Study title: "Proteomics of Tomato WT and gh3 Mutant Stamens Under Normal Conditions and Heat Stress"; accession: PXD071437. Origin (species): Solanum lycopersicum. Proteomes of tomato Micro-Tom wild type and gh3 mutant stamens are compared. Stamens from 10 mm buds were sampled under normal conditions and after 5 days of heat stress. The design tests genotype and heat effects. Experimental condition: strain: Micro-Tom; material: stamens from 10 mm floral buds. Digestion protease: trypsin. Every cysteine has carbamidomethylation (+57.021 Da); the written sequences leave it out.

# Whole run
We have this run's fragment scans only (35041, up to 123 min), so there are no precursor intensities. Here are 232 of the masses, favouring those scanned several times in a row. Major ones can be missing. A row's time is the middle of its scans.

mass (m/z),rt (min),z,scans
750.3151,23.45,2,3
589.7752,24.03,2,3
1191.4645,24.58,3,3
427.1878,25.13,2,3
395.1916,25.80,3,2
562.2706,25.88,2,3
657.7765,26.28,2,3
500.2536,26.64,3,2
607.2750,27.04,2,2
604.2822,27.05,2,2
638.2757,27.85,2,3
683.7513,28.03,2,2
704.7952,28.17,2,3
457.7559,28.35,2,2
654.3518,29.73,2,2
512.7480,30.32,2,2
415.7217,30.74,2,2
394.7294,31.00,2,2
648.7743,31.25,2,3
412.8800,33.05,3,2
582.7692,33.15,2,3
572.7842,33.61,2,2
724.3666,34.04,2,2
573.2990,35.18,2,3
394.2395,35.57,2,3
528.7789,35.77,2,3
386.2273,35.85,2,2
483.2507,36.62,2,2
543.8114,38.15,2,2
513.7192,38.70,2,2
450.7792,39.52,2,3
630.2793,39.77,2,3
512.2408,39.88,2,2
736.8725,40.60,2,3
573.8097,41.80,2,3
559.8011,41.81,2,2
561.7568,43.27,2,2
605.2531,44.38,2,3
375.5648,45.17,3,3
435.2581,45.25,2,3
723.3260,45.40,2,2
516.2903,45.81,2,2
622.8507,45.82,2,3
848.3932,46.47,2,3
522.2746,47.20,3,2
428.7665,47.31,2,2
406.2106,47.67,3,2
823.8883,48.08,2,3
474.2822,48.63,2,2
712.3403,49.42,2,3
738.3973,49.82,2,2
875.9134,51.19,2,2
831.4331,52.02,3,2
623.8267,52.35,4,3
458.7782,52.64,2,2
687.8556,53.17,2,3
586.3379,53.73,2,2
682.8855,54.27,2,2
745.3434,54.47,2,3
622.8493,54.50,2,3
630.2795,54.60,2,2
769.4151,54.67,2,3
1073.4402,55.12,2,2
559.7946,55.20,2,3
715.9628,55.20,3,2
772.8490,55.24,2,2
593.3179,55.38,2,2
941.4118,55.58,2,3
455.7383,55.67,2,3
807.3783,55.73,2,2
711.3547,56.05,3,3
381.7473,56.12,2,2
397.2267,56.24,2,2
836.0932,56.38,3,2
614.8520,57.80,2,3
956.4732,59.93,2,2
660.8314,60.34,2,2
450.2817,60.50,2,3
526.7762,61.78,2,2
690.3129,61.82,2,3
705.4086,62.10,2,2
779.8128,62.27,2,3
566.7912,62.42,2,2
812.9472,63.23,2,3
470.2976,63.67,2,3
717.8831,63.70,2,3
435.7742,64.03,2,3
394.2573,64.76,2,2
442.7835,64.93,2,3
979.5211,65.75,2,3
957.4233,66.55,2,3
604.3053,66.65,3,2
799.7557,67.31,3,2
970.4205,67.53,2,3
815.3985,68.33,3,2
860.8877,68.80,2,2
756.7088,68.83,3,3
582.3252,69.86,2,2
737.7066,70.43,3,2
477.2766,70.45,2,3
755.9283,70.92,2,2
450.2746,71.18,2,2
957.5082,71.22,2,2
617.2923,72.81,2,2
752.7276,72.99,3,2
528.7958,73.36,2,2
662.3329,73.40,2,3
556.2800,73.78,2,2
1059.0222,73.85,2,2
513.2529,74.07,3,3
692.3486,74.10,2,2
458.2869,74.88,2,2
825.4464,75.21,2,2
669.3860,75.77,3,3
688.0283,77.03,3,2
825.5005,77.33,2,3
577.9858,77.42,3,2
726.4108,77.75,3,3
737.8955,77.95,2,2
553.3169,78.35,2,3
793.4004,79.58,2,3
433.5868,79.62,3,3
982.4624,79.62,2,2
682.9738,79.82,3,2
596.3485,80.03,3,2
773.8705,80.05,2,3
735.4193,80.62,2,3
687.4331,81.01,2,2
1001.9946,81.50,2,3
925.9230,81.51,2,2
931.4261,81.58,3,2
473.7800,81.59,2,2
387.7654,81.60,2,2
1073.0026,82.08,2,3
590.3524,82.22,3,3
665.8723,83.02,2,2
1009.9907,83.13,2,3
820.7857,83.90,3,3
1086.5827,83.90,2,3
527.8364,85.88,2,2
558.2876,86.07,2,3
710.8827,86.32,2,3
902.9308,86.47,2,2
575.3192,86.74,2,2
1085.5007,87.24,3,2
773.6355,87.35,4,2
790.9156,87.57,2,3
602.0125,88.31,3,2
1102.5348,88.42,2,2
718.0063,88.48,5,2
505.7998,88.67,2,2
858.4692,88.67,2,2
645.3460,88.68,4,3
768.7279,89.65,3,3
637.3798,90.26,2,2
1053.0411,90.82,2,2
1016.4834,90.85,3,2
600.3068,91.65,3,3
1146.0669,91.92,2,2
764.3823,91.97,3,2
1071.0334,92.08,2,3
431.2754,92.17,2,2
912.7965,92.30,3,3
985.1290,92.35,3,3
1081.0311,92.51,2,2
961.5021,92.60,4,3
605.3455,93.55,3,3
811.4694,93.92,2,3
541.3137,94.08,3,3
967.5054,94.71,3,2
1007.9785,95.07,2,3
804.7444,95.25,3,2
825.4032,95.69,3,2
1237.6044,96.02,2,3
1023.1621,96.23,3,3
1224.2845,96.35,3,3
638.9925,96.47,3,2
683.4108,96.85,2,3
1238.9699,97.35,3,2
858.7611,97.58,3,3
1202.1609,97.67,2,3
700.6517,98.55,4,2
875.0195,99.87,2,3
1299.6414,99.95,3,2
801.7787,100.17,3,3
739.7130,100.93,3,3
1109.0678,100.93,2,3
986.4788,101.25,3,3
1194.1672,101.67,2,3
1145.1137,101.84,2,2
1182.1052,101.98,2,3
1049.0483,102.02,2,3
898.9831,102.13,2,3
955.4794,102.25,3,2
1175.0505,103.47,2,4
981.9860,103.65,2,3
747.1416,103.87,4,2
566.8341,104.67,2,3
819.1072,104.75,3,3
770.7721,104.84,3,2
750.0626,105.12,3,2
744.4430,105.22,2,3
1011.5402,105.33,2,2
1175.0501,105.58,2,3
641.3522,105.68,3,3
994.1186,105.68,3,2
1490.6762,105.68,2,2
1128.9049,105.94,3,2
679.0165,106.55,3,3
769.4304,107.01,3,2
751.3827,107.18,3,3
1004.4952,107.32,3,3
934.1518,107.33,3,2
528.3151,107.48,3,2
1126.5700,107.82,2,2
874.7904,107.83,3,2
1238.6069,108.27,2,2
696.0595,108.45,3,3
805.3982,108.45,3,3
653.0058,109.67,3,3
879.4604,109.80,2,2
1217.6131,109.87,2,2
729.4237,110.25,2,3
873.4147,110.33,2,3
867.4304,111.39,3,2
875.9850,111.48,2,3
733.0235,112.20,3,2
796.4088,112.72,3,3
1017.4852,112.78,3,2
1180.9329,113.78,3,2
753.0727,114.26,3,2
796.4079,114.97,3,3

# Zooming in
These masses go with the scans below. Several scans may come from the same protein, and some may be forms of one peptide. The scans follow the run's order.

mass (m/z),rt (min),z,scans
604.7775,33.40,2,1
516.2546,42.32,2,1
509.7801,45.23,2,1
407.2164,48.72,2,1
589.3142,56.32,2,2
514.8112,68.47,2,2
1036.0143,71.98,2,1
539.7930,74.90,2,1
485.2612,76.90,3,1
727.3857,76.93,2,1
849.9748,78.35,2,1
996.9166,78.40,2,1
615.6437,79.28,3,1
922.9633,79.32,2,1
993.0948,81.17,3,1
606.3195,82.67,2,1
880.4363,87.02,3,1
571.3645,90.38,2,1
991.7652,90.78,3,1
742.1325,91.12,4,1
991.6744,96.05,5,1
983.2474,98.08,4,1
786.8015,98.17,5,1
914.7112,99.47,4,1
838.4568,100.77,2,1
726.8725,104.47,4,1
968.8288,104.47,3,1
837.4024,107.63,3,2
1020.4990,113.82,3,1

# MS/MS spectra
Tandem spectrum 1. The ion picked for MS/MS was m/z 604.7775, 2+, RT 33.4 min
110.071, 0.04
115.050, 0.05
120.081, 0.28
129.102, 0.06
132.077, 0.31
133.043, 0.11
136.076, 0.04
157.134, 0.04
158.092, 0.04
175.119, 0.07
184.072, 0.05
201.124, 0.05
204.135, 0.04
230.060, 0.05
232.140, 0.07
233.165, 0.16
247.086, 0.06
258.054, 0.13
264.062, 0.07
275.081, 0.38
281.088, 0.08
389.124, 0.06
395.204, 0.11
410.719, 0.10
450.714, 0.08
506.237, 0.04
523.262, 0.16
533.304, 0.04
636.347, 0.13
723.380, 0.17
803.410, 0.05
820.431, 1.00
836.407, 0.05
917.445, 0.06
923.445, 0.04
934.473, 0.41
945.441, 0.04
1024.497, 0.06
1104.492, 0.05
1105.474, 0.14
What each peak is: 175.119: y1; 232.140: y2; 395.204: y3; 523.262: y4; 636.347: y5; 723.380: y6; 820.431: y7; 410.719: y7++; 934.473: y8; 275.081: b2; 389.124: b3; 158.092: y1-NH3; 506.237: y4-NH3; 803.410: y7-NH3; 917.445: y8-NH3; 258.054: b2-NH3; 247.086: a2; 201.124: int(SI); 133.043: Imm-C(cam); 136.076: Imm-Y
Best hit: NCNPSIQYGR, 99%
From: Probable proteinase inhibitor (LOC101255652, Q7M222)

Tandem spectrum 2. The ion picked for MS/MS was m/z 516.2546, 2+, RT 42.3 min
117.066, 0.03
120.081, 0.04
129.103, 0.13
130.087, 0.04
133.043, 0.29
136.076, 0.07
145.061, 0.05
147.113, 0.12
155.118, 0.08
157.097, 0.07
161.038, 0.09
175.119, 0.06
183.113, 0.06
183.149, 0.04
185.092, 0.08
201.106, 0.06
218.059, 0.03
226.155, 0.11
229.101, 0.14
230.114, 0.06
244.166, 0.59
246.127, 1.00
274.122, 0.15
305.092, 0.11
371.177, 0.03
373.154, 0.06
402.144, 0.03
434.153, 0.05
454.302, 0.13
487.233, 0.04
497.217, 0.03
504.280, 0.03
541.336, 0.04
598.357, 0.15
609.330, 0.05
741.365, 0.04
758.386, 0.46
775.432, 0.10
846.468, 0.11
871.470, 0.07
What each peak is: 147.113: y1; 244.166: y2; 454.302: y4; 541.336: y5; 598.357: y6; 758.386: y7; 871.470: y8; 274.122: b2; 434.153: b3; 129.103: y1-H2O; 130.087: y1-NH3; 226.155: y2-H2O; 741.365: y7-NH3; 133.043: a1; 246.127: a2; 117.066: int(GS-CO); 145.061: int(GS); 157.097: int(SP-CO); 185.092: int(SP); 218.059: int(CG); 305.092: int(CGS); 402.144: int(CGSP)
Best hit: CLCGSPLPK, 99%
From: Calponin-homology (CH) domain-containing protein (A0A3Q7HIL7)

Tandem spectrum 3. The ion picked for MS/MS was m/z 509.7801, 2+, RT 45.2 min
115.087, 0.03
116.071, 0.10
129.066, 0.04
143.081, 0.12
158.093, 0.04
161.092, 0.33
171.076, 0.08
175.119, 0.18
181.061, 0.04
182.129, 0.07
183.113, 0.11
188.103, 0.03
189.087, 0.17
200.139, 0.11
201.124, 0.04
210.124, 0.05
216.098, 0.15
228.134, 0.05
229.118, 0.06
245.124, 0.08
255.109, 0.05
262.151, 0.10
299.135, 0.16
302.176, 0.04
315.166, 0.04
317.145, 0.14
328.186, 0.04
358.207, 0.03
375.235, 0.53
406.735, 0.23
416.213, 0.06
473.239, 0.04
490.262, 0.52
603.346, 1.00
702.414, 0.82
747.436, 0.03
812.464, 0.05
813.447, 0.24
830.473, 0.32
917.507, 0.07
What each peak is: 175.119: y1; 262.151: y2; 375.235: y3; 490.262: y4; 603.346: y5; 302.176: y5++; 702.414: y6; 830.473: y7; 917.507: y8; 189.087: b2; 317.145: b3; 416.213: b4; 158.093: y1-NH3; 245.124: y2-NH3; 358.207: y3-NH3; 473.239: y4-NH3; 812.464: y7-H2O; 813.447: y7-NH3; 406.735: y7-H2O++; 171.076: b2-H2O; 299.135: b3-H2O; 161.092: a2; 183.113: int(LS-H2O); 188.103: int(SQ-CO); 200.139: int(QV-CO); 201.124: int(LS); 216.098: int(SQ); 228.134: int(QV); 229.118: int(ID); 315.166: int(SQV); 328.186: int(VID)
Best hit: TSQVIDLSR, 99%
From: Calponin-homology (CH) domain-containing protein (A0A3Q7HIL7)

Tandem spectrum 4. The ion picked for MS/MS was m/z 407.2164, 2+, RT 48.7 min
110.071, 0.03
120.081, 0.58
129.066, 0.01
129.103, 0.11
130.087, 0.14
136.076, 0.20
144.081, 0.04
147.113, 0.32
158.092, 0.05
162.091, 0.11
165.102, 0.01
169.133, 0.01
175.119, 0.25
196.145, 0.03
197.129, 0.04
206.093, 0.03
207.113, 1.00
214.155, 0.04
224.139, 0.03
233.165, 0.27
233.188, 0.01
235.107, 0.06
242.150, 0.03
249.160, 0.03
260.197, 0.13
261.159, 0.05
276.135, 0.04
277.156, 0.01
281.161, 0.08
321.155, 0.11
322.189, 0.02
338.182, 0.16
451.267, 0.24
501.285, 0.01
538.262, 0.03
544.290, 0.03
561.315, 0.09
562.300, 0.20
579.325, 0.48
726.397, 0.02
What each peak is: none
Best hit: none found

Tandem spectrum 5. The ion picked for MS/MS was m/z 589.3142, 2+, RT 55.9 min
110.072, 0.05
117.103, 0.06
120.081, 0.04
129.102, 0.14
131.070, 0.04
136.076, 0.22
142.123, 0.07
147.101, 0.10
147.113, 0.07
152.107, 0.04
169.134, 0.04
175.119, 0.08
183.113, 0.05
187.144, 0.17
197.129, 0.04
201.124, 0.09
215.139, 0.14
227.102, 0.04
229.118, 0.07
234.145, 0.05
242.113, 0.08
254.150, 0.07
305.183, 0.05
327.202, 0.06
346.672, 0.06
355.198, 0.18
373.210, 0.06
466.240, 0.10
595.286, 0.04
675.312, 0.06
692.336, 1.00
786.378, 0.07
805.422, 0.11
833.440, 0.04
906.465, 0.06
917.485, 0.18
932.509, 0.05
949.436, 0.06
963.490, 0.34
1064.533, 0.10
What each peak is: 175.119: y1; 466.240: y4; 595.286: y5; 692.336: y6; 346.672: y6++; 805.422: y7; 906.465: y8; 963.490: y9; 1064.533: y10; 215.139: b2; 373.210: b4; 675.312: y6-NH3; 197.129: b2-H2O; 254.150: b3-H2O; 355.198: b4-H2O; 187.144: a2; 227.102: int(PE); 120.081: Imm-F
Best hit: LTGTIPESFGR, 99%
From: Calponin-homology (CH) domain-containing protein (A0A3Q7HIL7)

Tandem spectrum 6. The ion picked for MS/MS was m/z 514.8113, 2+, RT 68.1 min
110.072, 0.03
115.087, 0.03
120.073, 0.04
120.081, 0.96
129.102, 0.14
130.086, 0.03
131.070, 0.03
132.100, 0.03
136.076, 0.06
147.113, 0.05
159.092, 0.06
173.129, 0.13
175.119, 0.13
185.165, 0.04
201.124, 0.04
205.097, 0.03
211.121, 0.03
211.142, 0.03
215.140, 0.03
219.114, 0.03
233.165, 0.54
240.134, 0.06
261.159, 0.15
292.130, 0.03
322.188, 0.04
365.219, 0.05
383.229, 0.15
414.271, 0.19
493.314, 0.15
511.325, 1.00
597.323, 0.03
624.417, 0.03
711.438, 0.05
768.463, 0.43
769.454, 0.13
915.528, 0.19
What each peak is: 147.113: y1; 414.271: y4; 511.325: y5; 711.438: y7; 768.463: y8; 915.528: y9; 261.159: b2; 129.102: y1-H2O; 130.086: y1-NH3; 233.165: a2; 173.129: int(SL-CO); 201.124: int(SL); 205.097: int(FG); 211.142: int(LP); 292.130: int(FGS); 365.219: int(LPPG); 120.081: Imm-F
Best hit: IFGSLPPGLK, 99%
From: Calponin-homology (CH) domain-containing protein (A0A3Q7HIL7)

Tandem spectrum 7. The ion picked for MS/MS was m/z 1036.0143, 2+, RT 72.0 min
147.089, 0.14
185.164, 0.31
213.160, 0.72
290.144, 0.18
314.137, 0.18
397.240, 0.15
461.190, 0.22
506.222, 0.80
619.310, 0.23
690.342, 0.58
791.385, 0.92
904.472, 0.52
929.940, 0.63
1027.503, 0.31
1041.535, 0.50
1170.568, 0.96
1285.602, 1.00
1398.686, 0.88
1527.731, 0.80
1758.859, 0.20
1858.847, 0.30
What each peak is: 290.144: y2; 506.222: y4; 619.310: y5; 690.342: y6; 791.385: y7; 904.472: y8; 1041.535: y9; 1170.568: y10; 1285.602: y11; 1398.686: y12; 1527.731: y13; 1858.847: y16; 929.940: y16++; 213.160: b2; 397.240: b4-H2O; 185.164: a2; 1027.503: precursor-NH3++; 461.190: int(TTEE)
Best hit: VLTTEEIDEHLTAISERD, 99%
From: Proteasome subunit alpha type (A0A3Q7J3Q6)

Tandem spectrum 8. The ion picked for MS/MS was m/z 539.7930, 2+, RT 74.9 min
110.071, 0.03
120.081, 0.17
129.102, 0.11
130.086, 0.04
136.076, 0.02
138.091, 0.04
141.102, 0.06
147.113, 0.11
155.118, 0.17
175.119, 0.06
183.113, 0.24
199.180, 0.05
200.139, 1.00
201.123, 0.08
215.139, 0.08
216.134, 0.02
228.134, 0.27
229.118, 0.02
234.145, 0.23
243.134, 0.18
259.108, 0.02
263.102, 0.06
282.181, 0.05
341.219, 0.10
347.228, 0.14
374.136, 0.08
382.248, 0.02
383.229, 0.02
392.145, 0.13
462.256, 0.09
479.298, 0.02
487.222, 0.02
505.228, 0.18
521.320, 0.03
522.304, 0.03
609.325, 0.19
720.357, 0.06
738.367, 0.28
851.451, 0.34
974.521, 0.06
What each peak is: 147.113: y1; 234.145: y2; 347.228: y3; 462.256: y4; 609.325: y5; 738.367: y6; 851.451: y7; 228.134: b2; 341.219: b3; 129.102: y1-H2O; 130.086: y1-NH3; 216.134: y2-H2O; 720.357: y6-H2O; 200.139: a2; 183.113: int(IS-H2O); 201.123: int(IS); 215.139: int(LE-CO); 229.118: int(DI); 243.134: int(LE); 263.102: int(FD); 374.136: int(EFD-H2O); 392.145: int(EFD); 505.228: int(LEFD); 120.081: Imm-F
Best hit: NLLEFDISK, 99%
From: Calponin-homology (CH) domain-containing protein (A0A3Q7HIL7)

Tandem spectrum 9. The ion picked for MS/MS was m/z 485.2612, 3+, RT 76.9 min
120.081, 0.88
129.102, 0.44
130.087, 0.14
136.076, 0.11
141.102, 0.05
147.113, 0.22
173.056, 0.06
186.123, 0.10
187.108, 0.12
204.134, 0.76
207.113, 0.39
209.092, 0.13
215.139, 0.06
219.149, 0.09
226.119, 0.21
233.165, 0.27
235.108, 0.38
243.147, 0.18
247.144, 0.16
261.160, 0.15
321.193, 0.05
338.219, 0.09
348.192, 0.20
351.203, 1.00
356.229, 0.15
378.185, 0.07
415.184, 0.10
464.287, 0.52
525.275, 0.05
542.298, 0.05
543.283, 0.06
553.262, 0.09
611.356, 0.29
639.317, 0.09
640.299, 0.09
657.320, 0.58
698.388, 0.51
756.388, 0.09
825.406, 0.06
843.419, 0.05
What each peak is: 147.113: y1; 204.134: y2; 351.203: y3; 464.287: y4; 611.356: y5; 698.388: y6; 243.147: b2; 356.229: b3; 542.298: b5; 657.320: b6; 756.388: b7; 843.419: b8; 129.102: y1-H2O; 130.087: y1-NH3; 186.123: y2-H2O; 187.108: y2-NH3; 226.119: b2-NH3; 338.219: b3-H2O; 640.299: b6-NH3; 825.406: b8-H2O; 543.283: b10-H2O++; 173.056: int(GD); 207.113: int(SF-CO); 233.165: int(FL-CO); 235.108: int(SF); 261.160: int(FL); 348.192: int(SFL); 415.184: int(LEGD); 120.081: Imm-F
Best hit: NKLEGDVSFLFGK, 99%
From: Calponin-homology (CH) domain-containing protein (A0A3Q7HIL7)

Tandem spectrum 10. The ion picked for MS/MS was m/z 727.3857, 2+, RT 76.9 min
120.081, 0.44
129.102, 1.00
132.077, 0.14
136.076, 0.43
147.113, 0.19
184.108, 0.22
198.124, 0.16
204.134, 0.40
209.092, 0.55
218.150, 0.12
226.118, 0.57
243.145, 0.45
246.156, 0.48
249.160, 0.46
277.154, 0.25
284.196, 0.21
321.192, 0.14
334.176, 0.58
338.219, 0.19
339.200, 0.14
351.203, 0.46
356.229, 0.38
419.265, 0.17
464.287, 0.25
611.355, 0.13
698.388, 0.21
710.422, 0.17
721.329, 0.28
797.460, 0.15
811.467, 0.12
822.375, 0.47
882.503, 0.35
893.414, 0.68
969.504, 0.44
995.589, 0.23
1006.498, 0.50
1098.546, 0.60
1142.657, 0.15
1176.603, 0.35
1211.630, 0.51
Same neutral mass as scan 9, in a different charge state and at about the same time. Recurring here: scan 9's b2, b3, y1, y2, y3, y4, y5 and y6.
What each peak is: 147.113: y1; 204.134: y2; 351.203: y3; 464.287: y4; 611.355: y5; 698.388: y6; 797.460: y7; 969.504: y9; 1098.546: y10; 1211.630: y11; 243.145: b2; 356.229: b3; 129.102: y1-H2O; 334.176: y3-NH3; 226.118: b2-NH3; 338.219: b3-H2O; 339.200: b3-NH3; 120.081: Imm-F
Best hit: NKLEGDVSFLFGK, 99%
From: Calponin-homology (CH) domain-containing protein (A0A3Q7HIL7)

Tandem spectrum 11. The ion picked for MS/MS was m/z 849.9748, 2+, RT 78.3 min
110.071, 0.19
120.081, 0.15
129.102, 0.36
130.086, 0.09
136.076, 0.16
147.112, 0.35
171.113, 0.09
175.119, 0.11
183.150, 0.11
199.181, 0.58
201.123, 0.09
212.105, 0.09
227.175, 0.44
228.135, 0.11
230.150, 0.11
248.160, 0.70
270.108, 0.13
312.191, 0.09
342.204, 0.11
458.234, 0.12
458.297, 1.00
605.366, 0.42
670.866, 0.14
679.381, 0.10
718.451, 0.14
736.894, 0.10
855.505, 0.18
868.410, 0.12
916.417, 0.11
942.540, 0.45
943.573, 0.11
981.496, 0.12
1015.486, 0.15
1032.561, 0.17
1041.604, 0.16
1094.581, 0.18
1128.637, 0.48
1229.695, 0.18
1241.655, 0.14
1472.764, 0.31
What each peak is: 147.112: y1; 248.160: y2; 458.297: y4; 605.366: y5; 718.451: y6; 855.505: y7; 942.540: y8; 1041.604: y9; 1128.637: y10; 1229.695: y11; 679.381: y12++; 1472.764: y13; 736.894: y13++; 227.175: b2; 342.204: b3; 981.496: b9; 1094.581: b10; 1241.655: b11; 129.102: y1-H2O; 130.086: y1-NH3; 230.150: y2-H2O; 670.866: y12-NH3++; 199.181: a2; 312.191: int(PIT); 110.071: Imm-H; 120.081: Imm-F
Best hit: LLDQTSVSHLFPITK, 99%
From: Proteasome subunit alpha type (A0A3Q7J3Q6)

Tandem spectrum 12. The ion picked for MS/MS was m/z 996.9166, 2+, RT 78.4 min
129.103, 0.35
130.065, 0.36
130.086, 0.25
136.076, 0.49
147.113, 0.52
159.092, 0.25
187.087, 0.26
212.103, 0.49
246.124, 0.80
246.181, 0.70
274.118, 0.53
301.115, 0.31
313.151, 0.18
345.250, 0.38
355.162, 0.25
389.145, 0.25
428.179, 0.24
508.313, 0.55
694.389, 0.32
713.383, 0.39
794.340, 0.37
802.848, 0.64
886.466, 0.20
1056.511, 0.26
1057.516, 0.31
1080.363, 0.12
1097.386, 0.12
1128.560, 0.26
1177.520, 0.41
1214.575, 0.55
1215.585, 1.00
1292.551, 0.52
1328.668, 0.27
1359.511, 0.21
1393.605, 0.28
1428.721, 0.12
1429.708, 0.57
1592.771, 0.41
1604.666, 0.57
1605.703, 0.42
What each peak is: 147.113: y1; 246.181: y2; 345.250: y3; 508.313: y4; 694.389: y5; 1177.520: y8; 1292.551: y9; 802.848: y12++; 274.118: b2; 389.145: b3; 129.103: y1-H2O; 130.086: y1-NH3; 794.340: y12-NH3++; 246.124: a2; 212.103: int(PN); 313.151: int(PNT); 428.179: int(DPNT); 136.076: Imm-Y; 159.092: Imm-W
Best hit: SWDPNTDCCYWYVVK, 99%
From: Calponin-homology (CH) domain-containing protein (A0A3Q7HIL7)

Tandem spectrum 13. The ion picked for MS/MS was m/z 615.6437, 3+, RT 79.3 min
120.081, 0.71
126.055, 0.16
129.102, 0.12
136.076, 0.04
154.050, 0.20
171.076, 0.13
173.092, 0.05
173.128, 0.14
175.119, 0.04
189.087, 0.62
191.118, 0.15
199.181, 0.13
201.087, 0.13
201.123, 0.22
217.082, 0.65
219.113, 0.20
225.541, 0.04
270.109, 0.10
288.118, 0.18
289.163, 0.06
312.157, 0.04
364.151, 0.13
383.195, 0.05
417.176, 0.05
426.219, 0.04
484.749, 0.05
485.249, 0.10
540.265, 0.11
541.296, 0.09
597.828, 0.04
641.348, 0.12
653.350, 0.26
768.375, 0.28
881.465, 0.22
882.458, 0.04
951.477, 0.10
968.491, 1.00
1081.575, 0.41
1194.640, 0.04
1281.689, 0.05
What each peak is: 175.119: y1; 289.163: y2; 426.219: y3; 540.265: y4; 653.350: y5; 768.375: y6; 881.465: y7; 968.491: y8; 484.749: y8++; 1081.575: y9; 541.296: y9++; 597.828: y10++; 1281.689: y11; 641.348: y11++; 217.082: b2; 364.151: b3; 951.477: y8-NH3; 417.176: b4-H2O; 189.087: a2; 173.092: int(AE-CO); 173.128: int(SL-CO); 191.118: int(FA-CO); 201.087: int(AE); 201.123: int(SL); 219.113: int(FA); 270.109: int(AES-H2O); 288.118: int(AES); 120.081: Imm-F
Best hit: SEFAESLISLDLNHNR, 99%
From: Calponin-homology (CH) domain-containing protein (A0A3Q7HIL7)

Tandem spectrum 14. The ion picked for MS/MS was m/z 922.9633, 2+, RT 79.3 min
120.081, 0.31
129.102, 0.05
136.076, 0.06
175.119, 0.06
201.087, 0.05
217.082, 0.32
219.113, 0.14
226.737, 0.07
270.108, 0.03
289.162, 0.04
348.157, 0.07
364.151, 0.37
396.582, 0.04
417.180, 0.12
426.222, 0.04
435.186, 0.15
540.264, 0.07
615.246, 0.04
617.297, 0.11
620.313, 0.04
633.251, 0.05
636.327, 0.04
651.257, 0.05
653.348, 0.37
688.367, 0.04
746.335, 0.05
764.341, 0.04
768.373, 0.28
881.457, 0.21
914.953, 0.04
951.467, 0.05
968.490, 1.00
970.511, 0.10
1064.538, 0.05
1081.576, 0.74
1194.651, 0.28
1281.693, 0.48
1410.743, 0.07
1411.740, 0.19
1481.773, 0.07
The same neutral mass as scan 13, in a different charge state and at about the same time. The peaks in common include scan 13's y3, y4, y5, y6, y7, y8, y9 and y11.
What each peak is: 175.119: y1; 289.162: y2; 426.222: y3; 540.264: y4; 653.348: y5; 768.373: y6; 881.457: y7; 968.490: y8; 1081.576: y9; 1194.651: y10; 1281.693: y11; 1410.743: y12; 1481.773: y13; 217.082: b2; 364.151: b3; 435.186: b4; 651.257: b6; 764.341: b7; 636.327: y5-NH3; 951.467: y8-NH3; 417.180: b4-H2O; 633.251: b6-H2O; 746.335: b7-H2O; 201.087: int(AE); 219.113: int(FA); 348.157: int(EFA); 120.081: Imm-F
Best hit: SEFAESLISLDLNHNR, 99%
From: Calponin-homology (CH) domain-containing protein (A0A3Q7HIL7)

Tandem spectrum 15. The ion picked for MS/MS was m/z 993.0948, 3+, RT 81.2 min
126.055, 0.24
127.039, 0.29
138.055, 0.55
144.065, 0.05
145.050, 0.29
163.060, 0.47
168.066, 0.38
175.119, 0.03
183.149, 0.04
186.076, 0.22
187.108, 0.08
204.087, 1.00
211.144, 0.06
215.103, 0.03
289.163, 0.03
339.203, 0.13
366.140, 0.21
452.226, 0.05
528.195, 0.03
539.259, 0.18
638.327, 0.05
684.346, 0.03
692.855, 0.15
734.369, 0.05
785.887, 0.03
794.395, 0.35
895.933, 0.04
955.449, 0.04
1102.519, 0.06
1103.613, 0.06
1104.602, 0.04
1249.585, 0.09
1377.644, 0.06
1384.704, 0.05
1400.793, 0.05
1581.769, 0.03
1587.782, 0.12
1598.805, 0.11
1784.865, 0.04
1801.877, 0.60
What each peak is: 175.119: y1; 289.163: y2; 452.226: y3; 539.259: y4; 638.327: y5; 1384.704: y11; 692.855: y11++; 215.103: b2; 684.346: y11-NH3++; 187.108: a2; 138.055: ox HexNAc fragment; 144.065: ox HexNAc fragment; 168.066: ox HexNAc-2H2O; 186.076: ox HexNAc-H2O; 204.087: ox HexNAc; 366.140: ox HexHexNAc; 528.195: ox Hex2HexNAc; 1598.805: Y0; 1801.877: Y1; 183.149: int(PL-CO); 211.144: int(PL); 339.203: int(PLQ)
Best hit: DVPLQFFN(HexNAc2Hex6)VSYNR, 90%
From: Calponin-homology (CH) domain-containing protein (A0A3Q7HIL7)

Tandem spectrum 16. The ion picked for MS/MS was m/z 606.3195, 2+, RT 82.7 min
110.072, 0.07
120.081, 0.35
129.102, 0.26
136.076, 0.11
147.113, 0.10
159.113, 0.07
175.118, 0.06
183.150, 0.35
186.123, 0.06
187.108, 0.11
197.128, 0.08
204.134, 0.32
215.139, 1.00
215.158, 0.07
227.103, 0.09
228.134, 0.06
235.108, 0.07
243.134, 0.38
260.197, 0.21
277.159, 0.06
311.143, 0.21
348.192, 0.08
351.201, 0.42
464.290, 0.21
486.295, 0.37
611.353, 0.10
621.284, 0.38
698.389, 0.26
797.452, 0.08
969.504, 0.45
Relative to scan 10, this peptide measures about 242.13 Da lighter. Shared peaks include that scan's y1, y2, y3, y4, y5, y6, y7 and y9.
What each peak is: 147.113: y1; 204.134: y2; 351.201: y3; 464.290: y4; 611.353: y5; 698.389: y6; 797.452: y7; 969.504: y9; 243.134: b2; 129.102: y1-H2O; 186.123: y2-H2O; 187.108: y2-NH3; 215.139: a2; 235.108: int(SF); 348.192: int(SFL); 120.081: Imm-F
Best hit: LEGDVSFLFGK, 99%
From: Calponin-homology (CH) domain-containing protein (A0A3Q7HIL7)

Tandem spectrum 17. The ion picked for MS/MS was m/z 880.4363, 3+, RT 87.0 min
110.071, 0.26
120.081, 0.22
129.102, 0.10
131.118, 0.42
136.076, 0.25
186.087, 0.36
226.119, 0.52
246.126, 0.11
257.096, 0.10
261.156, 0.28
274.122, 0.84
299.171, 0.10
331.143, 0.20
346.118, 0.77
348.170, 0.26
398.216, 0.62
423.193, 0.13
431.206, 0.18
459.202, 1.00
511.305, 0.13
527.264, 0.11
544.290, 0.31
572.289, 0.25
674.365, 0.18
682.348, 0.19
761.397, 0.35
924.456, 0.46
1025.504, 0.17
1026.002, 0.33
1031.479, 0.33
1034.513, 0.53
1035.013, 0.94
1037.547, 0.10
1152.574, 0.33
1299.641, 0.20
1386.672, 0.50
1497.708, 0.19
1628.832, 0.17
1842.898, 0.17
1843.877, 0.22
What each peak is: 261.156: y2; 398.216: y3; 511.305: y4; 674.365: y5; 761.397: y6; 924.456: y7; 1037.547: y8; 1152.574: y9; 1299.641: y10; 1386.672: y11; 1842.898: y16; 1034.513: y18++; 274.122: b2; 331.143: b3; 459.202: b4; 572.289: b5; 129.102: y1-H2O; 1497.708: y12-NH3; 1025.504: y18-H2O++; 1026.002: y18-NH3++; 246.126: a2; 431.206: a4; 544.290: a5; 186.087: int(GQ); 226.119: int(PQ); 299.171: int(GQI); 346.118: int(CGQ); 110.071: Imm-H; 120.081: Imm-F; 136.076: Imm-Y; 1035.013: y18++ iso1
Best hit: LCGQIPQGGTLQSFDIYSYLHNK, 99%
From: Calponin-homology (CH) domain-containing protein (A0A3Q7HIL7)

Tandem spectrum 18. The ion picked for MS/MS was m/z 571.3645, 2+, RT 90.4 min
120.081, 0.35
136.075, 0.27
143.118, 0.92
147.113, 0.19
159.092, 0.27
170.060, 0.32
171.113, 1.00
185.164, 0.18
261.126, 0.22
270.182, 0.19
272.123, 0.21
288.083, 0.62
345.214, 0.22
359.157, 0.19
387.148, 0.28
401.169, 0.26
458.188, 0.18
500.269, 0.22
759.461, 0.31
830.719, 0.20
What each peak is: 147.113: y1; 759.461: y7; 171.113: b2; 270.182: b3; 143.118: a2
Best hit: GIVLDASILLK, 75% or anything else, 25%
From: inositol-1,3,4-trisphosphate 5/6-kinase (LOC101258977, A0A3Q7IG16), if the peptide is right

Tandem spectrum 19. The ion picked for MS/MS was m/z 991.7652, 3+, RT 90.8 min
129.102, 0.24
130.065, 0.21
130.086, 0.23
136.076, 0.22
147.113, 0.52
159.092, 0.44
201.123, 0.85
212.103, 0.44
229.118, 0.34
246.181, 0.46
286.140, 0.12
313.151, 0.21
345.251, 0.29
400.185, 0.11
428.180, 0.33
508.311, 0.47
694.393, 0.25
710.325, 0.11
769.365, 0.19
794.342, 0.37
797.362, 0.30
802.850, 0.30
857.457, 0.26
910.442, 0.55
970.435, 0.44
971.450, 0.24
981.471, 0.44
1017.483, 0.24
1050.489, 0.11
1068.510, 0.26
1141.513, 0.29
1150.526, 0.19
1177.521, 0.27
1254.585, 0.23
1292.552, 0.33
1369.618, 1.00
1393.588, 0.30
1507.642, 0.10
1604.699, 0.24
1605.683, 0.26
Relative to scan 12, the neutral mass is about 980.46 Da heavier. Recurring here: that scan's y1, y2, y3, y4, y5, y8, y9 and y12++. Moved by the same mass: scan 12's b2 to 1254.585 (b11 here), b3 to 1369.618 (b12 here).
What each peak is: 147.113: y1; 246.181: y2; 345.251: y3; 508.311: y4; 694.393: y5; 857.457: y6; 1017.483: y7; 1177.521: y8; 1292.552: y9; 1393.588: y10; 1507.642: y11; 1604.699: y12; 802.850: y12++; 229.118: b2; 286.140: b3; 400.185: b4; 797.362: b7; 910.442: b8; 981.471: b9; 1068.510: b10; 1254.585: b11; 1369.618: b12; 129.102: y1-H2O; 130.086: y1-NH3; 794.342: y12-NH3++; 1050.489: b10-H2O; 201.123: a2; 769.365: a7; 212.103: int(NP); 313.151: int(PNT); 428.180: int(DPNT); 136.076: Imm-Y; 159.092: Imm-W
Best hit: DLGNPYHLASWDPNTDCCYWYVVK, 90%
From: Calponin-homology (CH) domain-containing protein (A0A3Q7HIL7)

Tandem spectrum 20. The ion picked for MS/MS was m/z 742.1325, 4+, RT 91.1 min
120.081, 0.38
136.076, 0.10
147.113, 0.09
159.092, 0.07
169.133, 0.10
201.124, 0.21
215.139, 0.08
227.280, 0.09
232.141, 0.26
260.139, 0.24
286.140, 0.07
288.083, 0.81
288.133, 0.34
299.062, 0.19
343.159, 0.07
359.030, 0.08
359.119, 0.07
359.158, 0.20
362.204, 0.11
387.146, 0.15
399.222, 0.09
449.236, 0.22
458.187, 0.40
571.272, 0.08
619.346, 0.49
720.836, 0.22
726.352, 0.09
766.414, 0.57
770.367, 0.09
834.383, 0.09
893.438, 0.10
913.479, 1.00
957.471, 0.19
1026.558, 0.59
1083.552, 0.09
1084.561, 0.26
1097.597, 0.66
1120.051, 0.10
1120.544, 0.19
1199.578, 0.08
What each peak is: none
Best hit: no peptide assigned

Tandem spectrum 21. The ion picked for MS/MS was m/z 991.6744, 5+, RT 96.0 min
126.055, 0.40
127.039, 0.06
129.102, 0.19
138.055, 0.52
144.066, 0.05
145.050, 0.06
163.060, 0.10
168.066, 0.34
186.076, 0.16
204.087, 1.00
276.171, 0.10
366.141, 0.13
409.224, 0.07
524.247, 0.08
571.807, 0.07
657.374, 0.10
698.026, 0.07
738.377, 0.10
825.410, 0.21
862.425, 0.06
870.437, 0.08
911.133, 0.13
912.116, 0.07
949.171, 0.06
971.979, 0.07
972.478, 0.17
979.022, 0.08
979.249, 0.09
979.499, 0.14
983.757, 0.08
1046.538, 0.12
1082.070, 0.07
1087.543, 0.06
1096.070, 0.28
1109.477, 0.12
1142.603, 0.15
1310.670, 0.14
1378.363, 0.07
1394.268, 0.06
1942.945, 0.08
What each peak is: none
Best hit: unassigned

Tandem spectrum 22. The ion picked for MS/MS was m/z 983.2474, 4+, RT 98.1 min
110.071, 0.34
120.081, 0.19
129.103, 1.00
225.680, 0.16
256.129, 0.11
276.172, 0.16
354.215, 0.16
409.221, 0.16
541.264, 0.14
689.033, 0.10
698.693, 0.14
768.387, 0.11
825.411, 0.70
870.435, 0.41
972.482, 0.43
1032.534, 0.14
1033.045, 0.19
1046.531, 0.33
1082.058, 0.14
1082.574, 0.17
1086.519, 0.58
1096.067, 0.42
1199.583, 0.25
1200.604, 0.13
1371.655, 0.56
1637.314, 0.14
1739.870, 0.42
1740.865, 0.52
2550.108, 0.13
What each peak is: 409.221: y3; 825.411: y7; 972.482: y8; 1086.519: y9; 1371.655: y12; 1739.870: y16; 870.435: y16++; 1637.314: y30++; 276.172: b2; 1046.531: b19++; 1096.067: b20++; 256.129: int(PAS); 541.264: int(PASLGD); 110.071: Imm-H; 120.081: Imm-F; 1740.865: y16 iso1
Best hit: FKGPNIPDLYLSHNSLTGHVPASLGDLNFSTLDFSR, 90%
From: Calponin-homology (CH) domain-containing protein (A0A3Q7HIL7)

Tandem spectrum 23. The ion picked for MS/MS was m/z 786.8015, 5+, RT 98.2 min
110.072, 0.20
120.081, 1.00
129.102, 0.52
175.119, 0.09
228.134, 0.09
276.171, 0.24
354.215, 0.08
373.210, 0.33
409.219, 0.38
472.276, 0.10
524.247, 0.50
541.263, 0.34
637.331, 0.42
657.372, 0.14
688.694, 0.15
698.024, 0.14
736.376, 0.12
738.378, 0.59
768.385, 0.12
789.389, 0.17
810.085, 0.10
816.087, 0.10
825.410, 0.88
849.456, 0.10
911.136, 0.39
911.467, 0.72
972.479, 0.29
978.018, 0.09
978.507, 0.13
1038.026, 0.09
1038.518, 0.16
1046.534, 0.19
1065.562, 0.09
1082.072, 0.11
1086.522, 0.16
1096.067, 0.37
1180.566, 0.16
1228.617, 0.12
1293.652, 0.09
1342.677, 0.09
Same neutral mass as scan 22, at another charge and at about the same time. The peaks in common include that scan's b2, b19++, b20++, y3, y7, y8 and y9.
What each peak is: 175.119: y1; 409.219: y3; 524.247: y4; 637.331: y5; 738.378: y6; 825.410: y7; 972.479: y8; 1086.522: y9; 276.171: b2; 657.372: b6; 1046.534: b19++; 698.024: b19+++; 1096.067: b20++; 816.087: b23+++; 911.136: b26+++; 1038.026: b19-NH3++; 228.134: int(NI); 541.263: int(PASLGD); 110.072: Imm-H; 120.081: Imm-F; 911.467: b26+++ iso1
Best hit: FKGPNIPDLYLSHNSLTGHVPASLGDLNFSTLDFSR, 90%
From: Calponin-homology (CH) domain-containing protein (A0A3Q7HIL7)
Apparently also in the isolation window: HLVGGSANISDEIFGEFIVPEK (3+), giving 373.210: y3; 472.276: y4; 736.376: b8; 849.456: b9; 1065.562: y9; 1180.566: b12

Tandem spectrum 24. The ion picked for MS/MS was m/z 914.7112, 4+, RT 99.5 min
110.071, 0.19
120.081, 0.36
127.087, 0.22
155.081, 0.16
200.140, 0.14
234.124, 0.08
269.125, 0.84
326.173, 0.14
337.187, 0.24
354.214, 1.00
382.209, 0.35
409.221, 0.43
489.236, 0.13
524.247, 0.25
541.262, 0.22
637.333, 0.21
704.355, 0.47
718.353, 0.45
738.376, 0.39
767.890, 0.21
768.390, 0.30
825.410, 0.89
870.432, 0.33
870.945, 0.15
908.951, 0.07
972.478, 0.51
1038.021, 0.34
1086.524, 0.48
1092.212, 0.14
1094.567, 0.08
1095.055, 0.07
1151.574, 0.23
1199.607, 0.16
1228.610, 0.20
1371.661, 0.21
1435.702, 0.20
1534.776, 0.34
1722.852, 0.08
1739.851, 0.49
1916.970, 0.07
What each peak is: 409.221: y3; 524.247: y4; 637.333: y5; 738.376: y6; 825.410: y7; 972.478: y8; 1086.524: y9; 1199.607: y10; 1371.661: y12; 1739.851: y16; 155.081: b2; 269.125: b3; 382.209: b4; 870.432: b8; 908.951: b17++; 1228.610: b24++; 1722.852: y16-NH3; 127.087: a2; 354.214: a4; 326.173: int(IPD); 489.236: int(PDLY); 541.262: int(PASLGD); 110.071: Imm-H; 120.081: Imm-F
Best hit: GPNIPDLYLSHNSLTGHVPASLGDLNFSTLDFSR as its M+1 isotope, 90%
From: Calponin-homology (CH) domain-containing protein (A0A3Q7HIL7)

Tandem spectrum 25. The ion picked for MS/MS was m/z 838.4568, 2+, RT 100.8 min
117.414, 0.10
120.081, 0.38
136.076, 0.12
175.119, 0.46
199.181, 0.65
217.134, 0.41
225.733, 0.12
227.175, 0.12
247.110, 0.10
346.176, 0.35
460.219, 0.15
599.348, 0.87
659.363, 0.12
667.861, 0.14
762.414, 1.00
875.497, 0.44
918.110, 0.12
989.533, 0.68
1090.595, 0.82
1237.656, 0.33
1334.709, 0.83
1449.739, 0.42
What each peak is: 175.119: y1; 599.348: y5; 762.414: y6; 875.497: y7; 989.533: y8; 1090.595: y9; 1237.656: y10; 1334.709: y11; 667.861: y11++; 1449.739: y12; 227.175: b2; 199.181: a2; 346.176: int(PFT); 460.219: int(PFTN); 120.081: Imm-F; 136.076: Imm-Y
Best hit: LIDPFTNIYPVLDR, 99%
From: inositol-1,3,4-trisphosphate 5/6-kinase (LOC101258977, A0A3Q7IG16)

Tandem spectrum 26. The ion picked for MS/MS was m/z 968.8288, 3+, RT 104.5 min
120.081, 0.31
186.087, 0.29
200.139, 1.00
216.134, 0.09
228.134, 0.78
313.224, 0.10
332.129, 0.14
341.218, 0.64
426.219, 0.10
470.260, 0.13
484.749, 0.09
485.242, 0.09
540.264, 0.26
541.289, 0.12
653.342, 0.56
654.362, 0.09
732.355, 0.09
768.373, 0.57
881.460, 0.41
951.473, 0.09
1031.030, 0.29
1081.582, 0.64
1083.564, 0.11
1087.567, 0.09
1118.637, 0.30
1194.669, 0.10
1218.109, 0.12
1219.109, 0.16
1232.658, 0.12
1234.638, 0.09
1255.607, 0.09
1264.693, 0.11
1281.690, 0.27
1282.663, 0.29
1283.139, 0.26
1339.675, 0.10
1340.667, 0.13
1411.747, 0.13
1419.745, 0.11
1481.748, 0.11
Against scan 14, this peptide measures about 1059.55 Da heavier. Recurring here: that scan's y4, y5, y6, y7, y9, y10, y11 and y13.
What each peak is: 426.219: y3; 540.264: y4; 653.342: y5; 768.373: y6; 881.460: y7; 484.749: y8++; 1081.582: y9; 541.289: y9++; 1194.669: y10; 1281.690: y11; 1481.748: y13; 1218.109: y21++; 228.134: b2; 341.218: b3; 470.260: b4; 732.355: b6; 951.473: y8-NH3; 200.139: a2; 313.224: a3; 216.134: int(SK); 120.081: Imm-F
Best hit: NLLEFDISKSEFAESLISLDLNHNR, 99%
From: Calponin-homology (CH) domain-containing protein (A0A3Q7HIL7)

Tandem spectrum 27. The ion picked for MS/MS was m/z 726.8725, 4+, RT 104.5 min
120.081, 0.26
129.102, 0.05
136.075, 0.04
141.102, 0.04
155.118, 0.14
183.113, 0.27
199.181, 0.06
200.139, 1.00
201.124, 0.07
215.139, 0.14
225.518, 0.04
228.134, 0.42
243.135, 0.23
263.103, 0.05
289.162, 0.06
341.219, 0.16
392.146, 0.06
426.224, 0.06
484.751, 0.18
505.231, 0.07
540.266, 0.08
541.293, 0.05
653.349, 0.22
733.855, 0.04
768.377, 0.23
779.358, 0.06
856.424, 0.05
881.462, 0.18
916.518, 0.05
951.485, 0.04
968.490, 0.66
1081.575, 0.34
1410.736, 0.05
Same neutral mass as scan 26, in a different charge state and at about the same time. The peaks in common include scan 26's y3, y4, y5, y6, y7, y8++, y9 and y9++.
What each peak is: 289.162: y2; 426.224: y3; 540.266: y4; 653.349: y5; 768.377: y6; 881.462: y7; 968.490: y8; 484.751: y8++; 1081.575: y9; 541.293: y9++; 1410.736: y12; 228.134: b2; 341.219: b3; 200.139: a2; 183.113: int(IS-H2O); 201.124: int(IS); 215.139: int(LE-CO); 243.135: int(LE); 263.103: int(FD); 392.146: int(EFD); 505.231: int(LEFD); 120.081: Imm-F
Best hit: NLLEFDISKSEFAESLISLDLNHNR, 90%
From: Calponin-homology (CH) domain-containing protein (A0A3Q7HIL7)

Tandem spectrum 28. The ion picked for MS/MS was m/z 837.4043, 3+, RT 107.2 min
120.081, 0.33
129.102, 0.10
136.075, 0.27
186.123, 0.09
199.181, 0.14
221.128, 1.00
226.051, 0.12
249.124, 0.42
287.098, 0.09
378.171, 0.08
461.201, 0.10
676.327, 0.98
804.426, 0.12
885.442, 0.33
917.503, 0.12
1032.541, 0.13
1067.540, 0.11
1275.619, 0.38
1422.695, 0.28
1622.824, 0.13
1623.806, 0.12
What each peak is: 676.327: y6; 804.426: y7; 917.503: y8; 1032.541: y9; 1275.619: y11; 1422.695: y12; 1622.824: y14; 885.442: y15++; 249.124: b2; 378.171: b3; 461.201: b4-H2O; 221.128: a2; 120.081: Imm-F; 136.075: Imm-Y
Best hit: TFETYVFSLFNEDLKPSTSER, 99%
From: glucan endo-1,3-beta-D-glucosidase (A0A3Q7HX54)

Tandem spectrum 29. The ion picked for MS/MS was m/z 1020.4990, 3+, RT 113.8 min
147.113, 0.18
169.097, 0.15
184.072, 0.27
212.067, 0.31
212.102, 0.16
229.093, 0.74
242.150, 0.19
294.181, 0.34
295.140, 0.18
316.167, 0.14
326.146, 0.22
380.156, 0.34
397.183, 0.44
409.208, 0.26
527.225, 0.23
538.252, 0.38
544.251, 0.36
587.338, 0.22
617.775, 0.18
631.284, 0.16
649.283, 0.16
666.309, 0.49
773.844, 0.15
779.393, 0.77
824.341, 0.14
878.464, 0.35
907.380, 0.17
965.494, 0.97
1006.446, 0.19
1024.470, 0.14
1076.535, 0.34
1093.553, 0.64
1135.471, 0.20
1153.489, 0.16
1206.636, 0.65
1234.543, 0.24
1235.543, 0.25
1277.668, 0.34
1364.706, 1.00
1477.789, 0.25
What each peak is: 147.113: y1; 294.181: y2; 409.208: y3; 538.252: y4; 666.309: y5; 779.393: y6; 878.464: y7; 965.494: y8; 1093.553: y9; 1206.636: y10; 1277.668: y11; 1364.706: y12; 1477.789: y13; 229.093: b2; 326.146: b3; 397.183: b4; 544.251: b5; 631.284: b6; 1153.489: b10; 649.283: y5-NH3; 1076.535: y9-NH3; 212.067: b2-NH3; 380.156: b4-NH3; 527.225: b5-NH3; 1135.471: b10-H2O; 1234.543: b11-H2O; 169.097: int(PA); 212.102: int(NP); 242.150: int(LQ); 316.167: int(PAF); 1235.543: b11-H2O iso1
Best hit: NNPAFSYEETVQTTISALQSVLQEDFK, 99%
From: Proteasome subunit alpha type (A0A3Q7J3Q6)

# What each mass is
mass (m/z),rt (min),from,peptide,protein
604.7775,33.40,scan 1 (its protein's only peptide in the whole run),NCNPSIQYGR,Probable proteinase inhibitor (Q7M222) (rests on one peptide)
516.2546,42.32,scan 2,CLCGSPLPK,Calponin-homology (CH) domain-containing protein (A0A3Q7HIL7)
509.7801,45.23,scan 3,TSQVIDLSR,Calponin-homology (CH) domain-containing protein (A0A3Q7HIL7)
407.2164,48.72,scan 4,no label,-
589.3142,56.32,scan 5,LTGTIPESFGR,Calponin-homology (CH) domain-containing protein (A0A3Q7HIL7)
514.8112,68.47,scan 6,IFGSLPPGLK,Calponin-homology (CH) domain-containing protein (A0A3Q7HIL7)
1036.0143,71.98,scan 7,VLTTEEIDEHLTAISERD,Proteasome subunit alpha type (A0A3Q7J3Q6)
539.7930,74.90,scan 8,NLLEFDISK,Calponin-homology (CH) domain-containing protein (A0A3Q7HIL7)
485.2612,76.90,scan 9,NKLEGDVSFLFGK,Calponin-homology (CH) domain-containing protein (A0A3Q7HIL7)
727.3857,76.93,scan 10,NKLEGDVSFLFGK,Calponin-homology (CH) domain-containing protein (A0A3Q7HIL7)
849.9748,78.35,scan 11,LLDQTSVSHLFPITK,Proteasome subunit alpha type (A0A3Q7J3Q6)
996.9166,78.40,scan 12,SWDPNTDCCYWYVVK,Calponin-homology (CH) domain-containing protein (A0A3Q7HIL7)
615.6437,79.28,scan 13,SEFAESLISLDLNHNR,Calponin-homology (CH) domain-containing protein (A0A3Q7HIL7)
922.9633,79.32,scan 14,SEFAESLISLDLNHNR,Calponin-homology (CH) domain-containing protein (A0A3Q7HIL7)
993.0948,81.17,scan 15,DVPLQFFN(HexNAc2Hex6)VSYNR,Calponin-homology (CH) domain-containing protein (A0A3Q7HIL7)
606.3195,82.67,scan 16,LEGDVSFLFGK,Calponin-homology (CH) domain-containing protein (A0A3Q7HIL7)
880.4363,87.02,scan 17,LCGQIPQGGTLQSFDIYSYLHNK,Calponin-homology (CH) domain-containing protein (A0A3Q7HIL7)
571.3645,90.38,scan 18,GIVLDASILLK (uncertain),"inositol-1,3,4-trisphosphate 5/6-kinase (A0A3Q7IG16), if the peptide is right"
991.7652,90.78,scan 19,DLGNPYHLASWDPNTDCCYWYVVK,Calponin-homology (CH) domain-containing protein (A0A3Q7HIL7)
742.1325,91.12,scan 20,no label,-
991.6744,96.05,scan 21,no label,-
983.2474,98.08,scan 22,FKGPNIPDLYLSHNSLTGHVPASLGDLNFSTLDFSR,Calponin-homology (CH) domain-containing protein (A0A3Q7HIL7)
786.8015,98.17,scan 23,FKGPNIPDLYLSHNSLTGHVPASLGDLNFSTLDFSR,Calponin-homology (CH) domain-containing protein (A0A3Q7HIL7)
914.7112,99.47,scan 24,GPNIPDLYLSHNSLTGHVPASLGDLNFSTLDFSR as its M+1 isotope,Calponin-homology (CH) domain-containing protein (A0A3Q7HIL7)
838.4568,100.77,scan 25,LIDPFTNIYPVLDR,"inositol-1,3,4-trisphosphate 5/6-kinase (A0A3Q7IG16)"
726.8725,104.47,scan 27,NLLEFDISKSEFAESLISLDLNHNR,Calponin-homology (CH) domain-containing protein (A0A3Q7HIL7)
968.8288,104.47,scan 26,NLLEFDISKSEFAESLISLDLNHNR,Calponin-homology (CH) domain-containing protein (A0A3Q7HIL7)
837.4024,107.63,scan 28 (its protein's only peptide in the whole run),TFETYVFSLFNEDLKPSTSER,"glucan endo-1,3-beta-D-glucosidase (A0A3Q7HX54) (rests on one peptide)"
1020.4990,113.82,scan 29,NNPAFSYEETVQTTISALQSVLQEDFK,Proteasome subunit alpha type (A0A3Q7J3Q6)

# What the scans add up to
- Scans 2, 3, 5, 6, 8, 9, 10, 12, 13, 14, 15, 16, 17, 19, 22, 23, 24, 26 and 27: 15 peptides of Calponin-homology (CH) domain-containing protein (A0A3Q7HIL7). These scans cover residues 25-48, 163-222 and 225-313 of its 1214 residues.
- Scans 7, 11 and 29: 3 peptides of Proteasome subunit alpha type (A0A3Q7J3Q6). These scans cover residues 60-74, 199-225 and 243-260 of its 260 residues.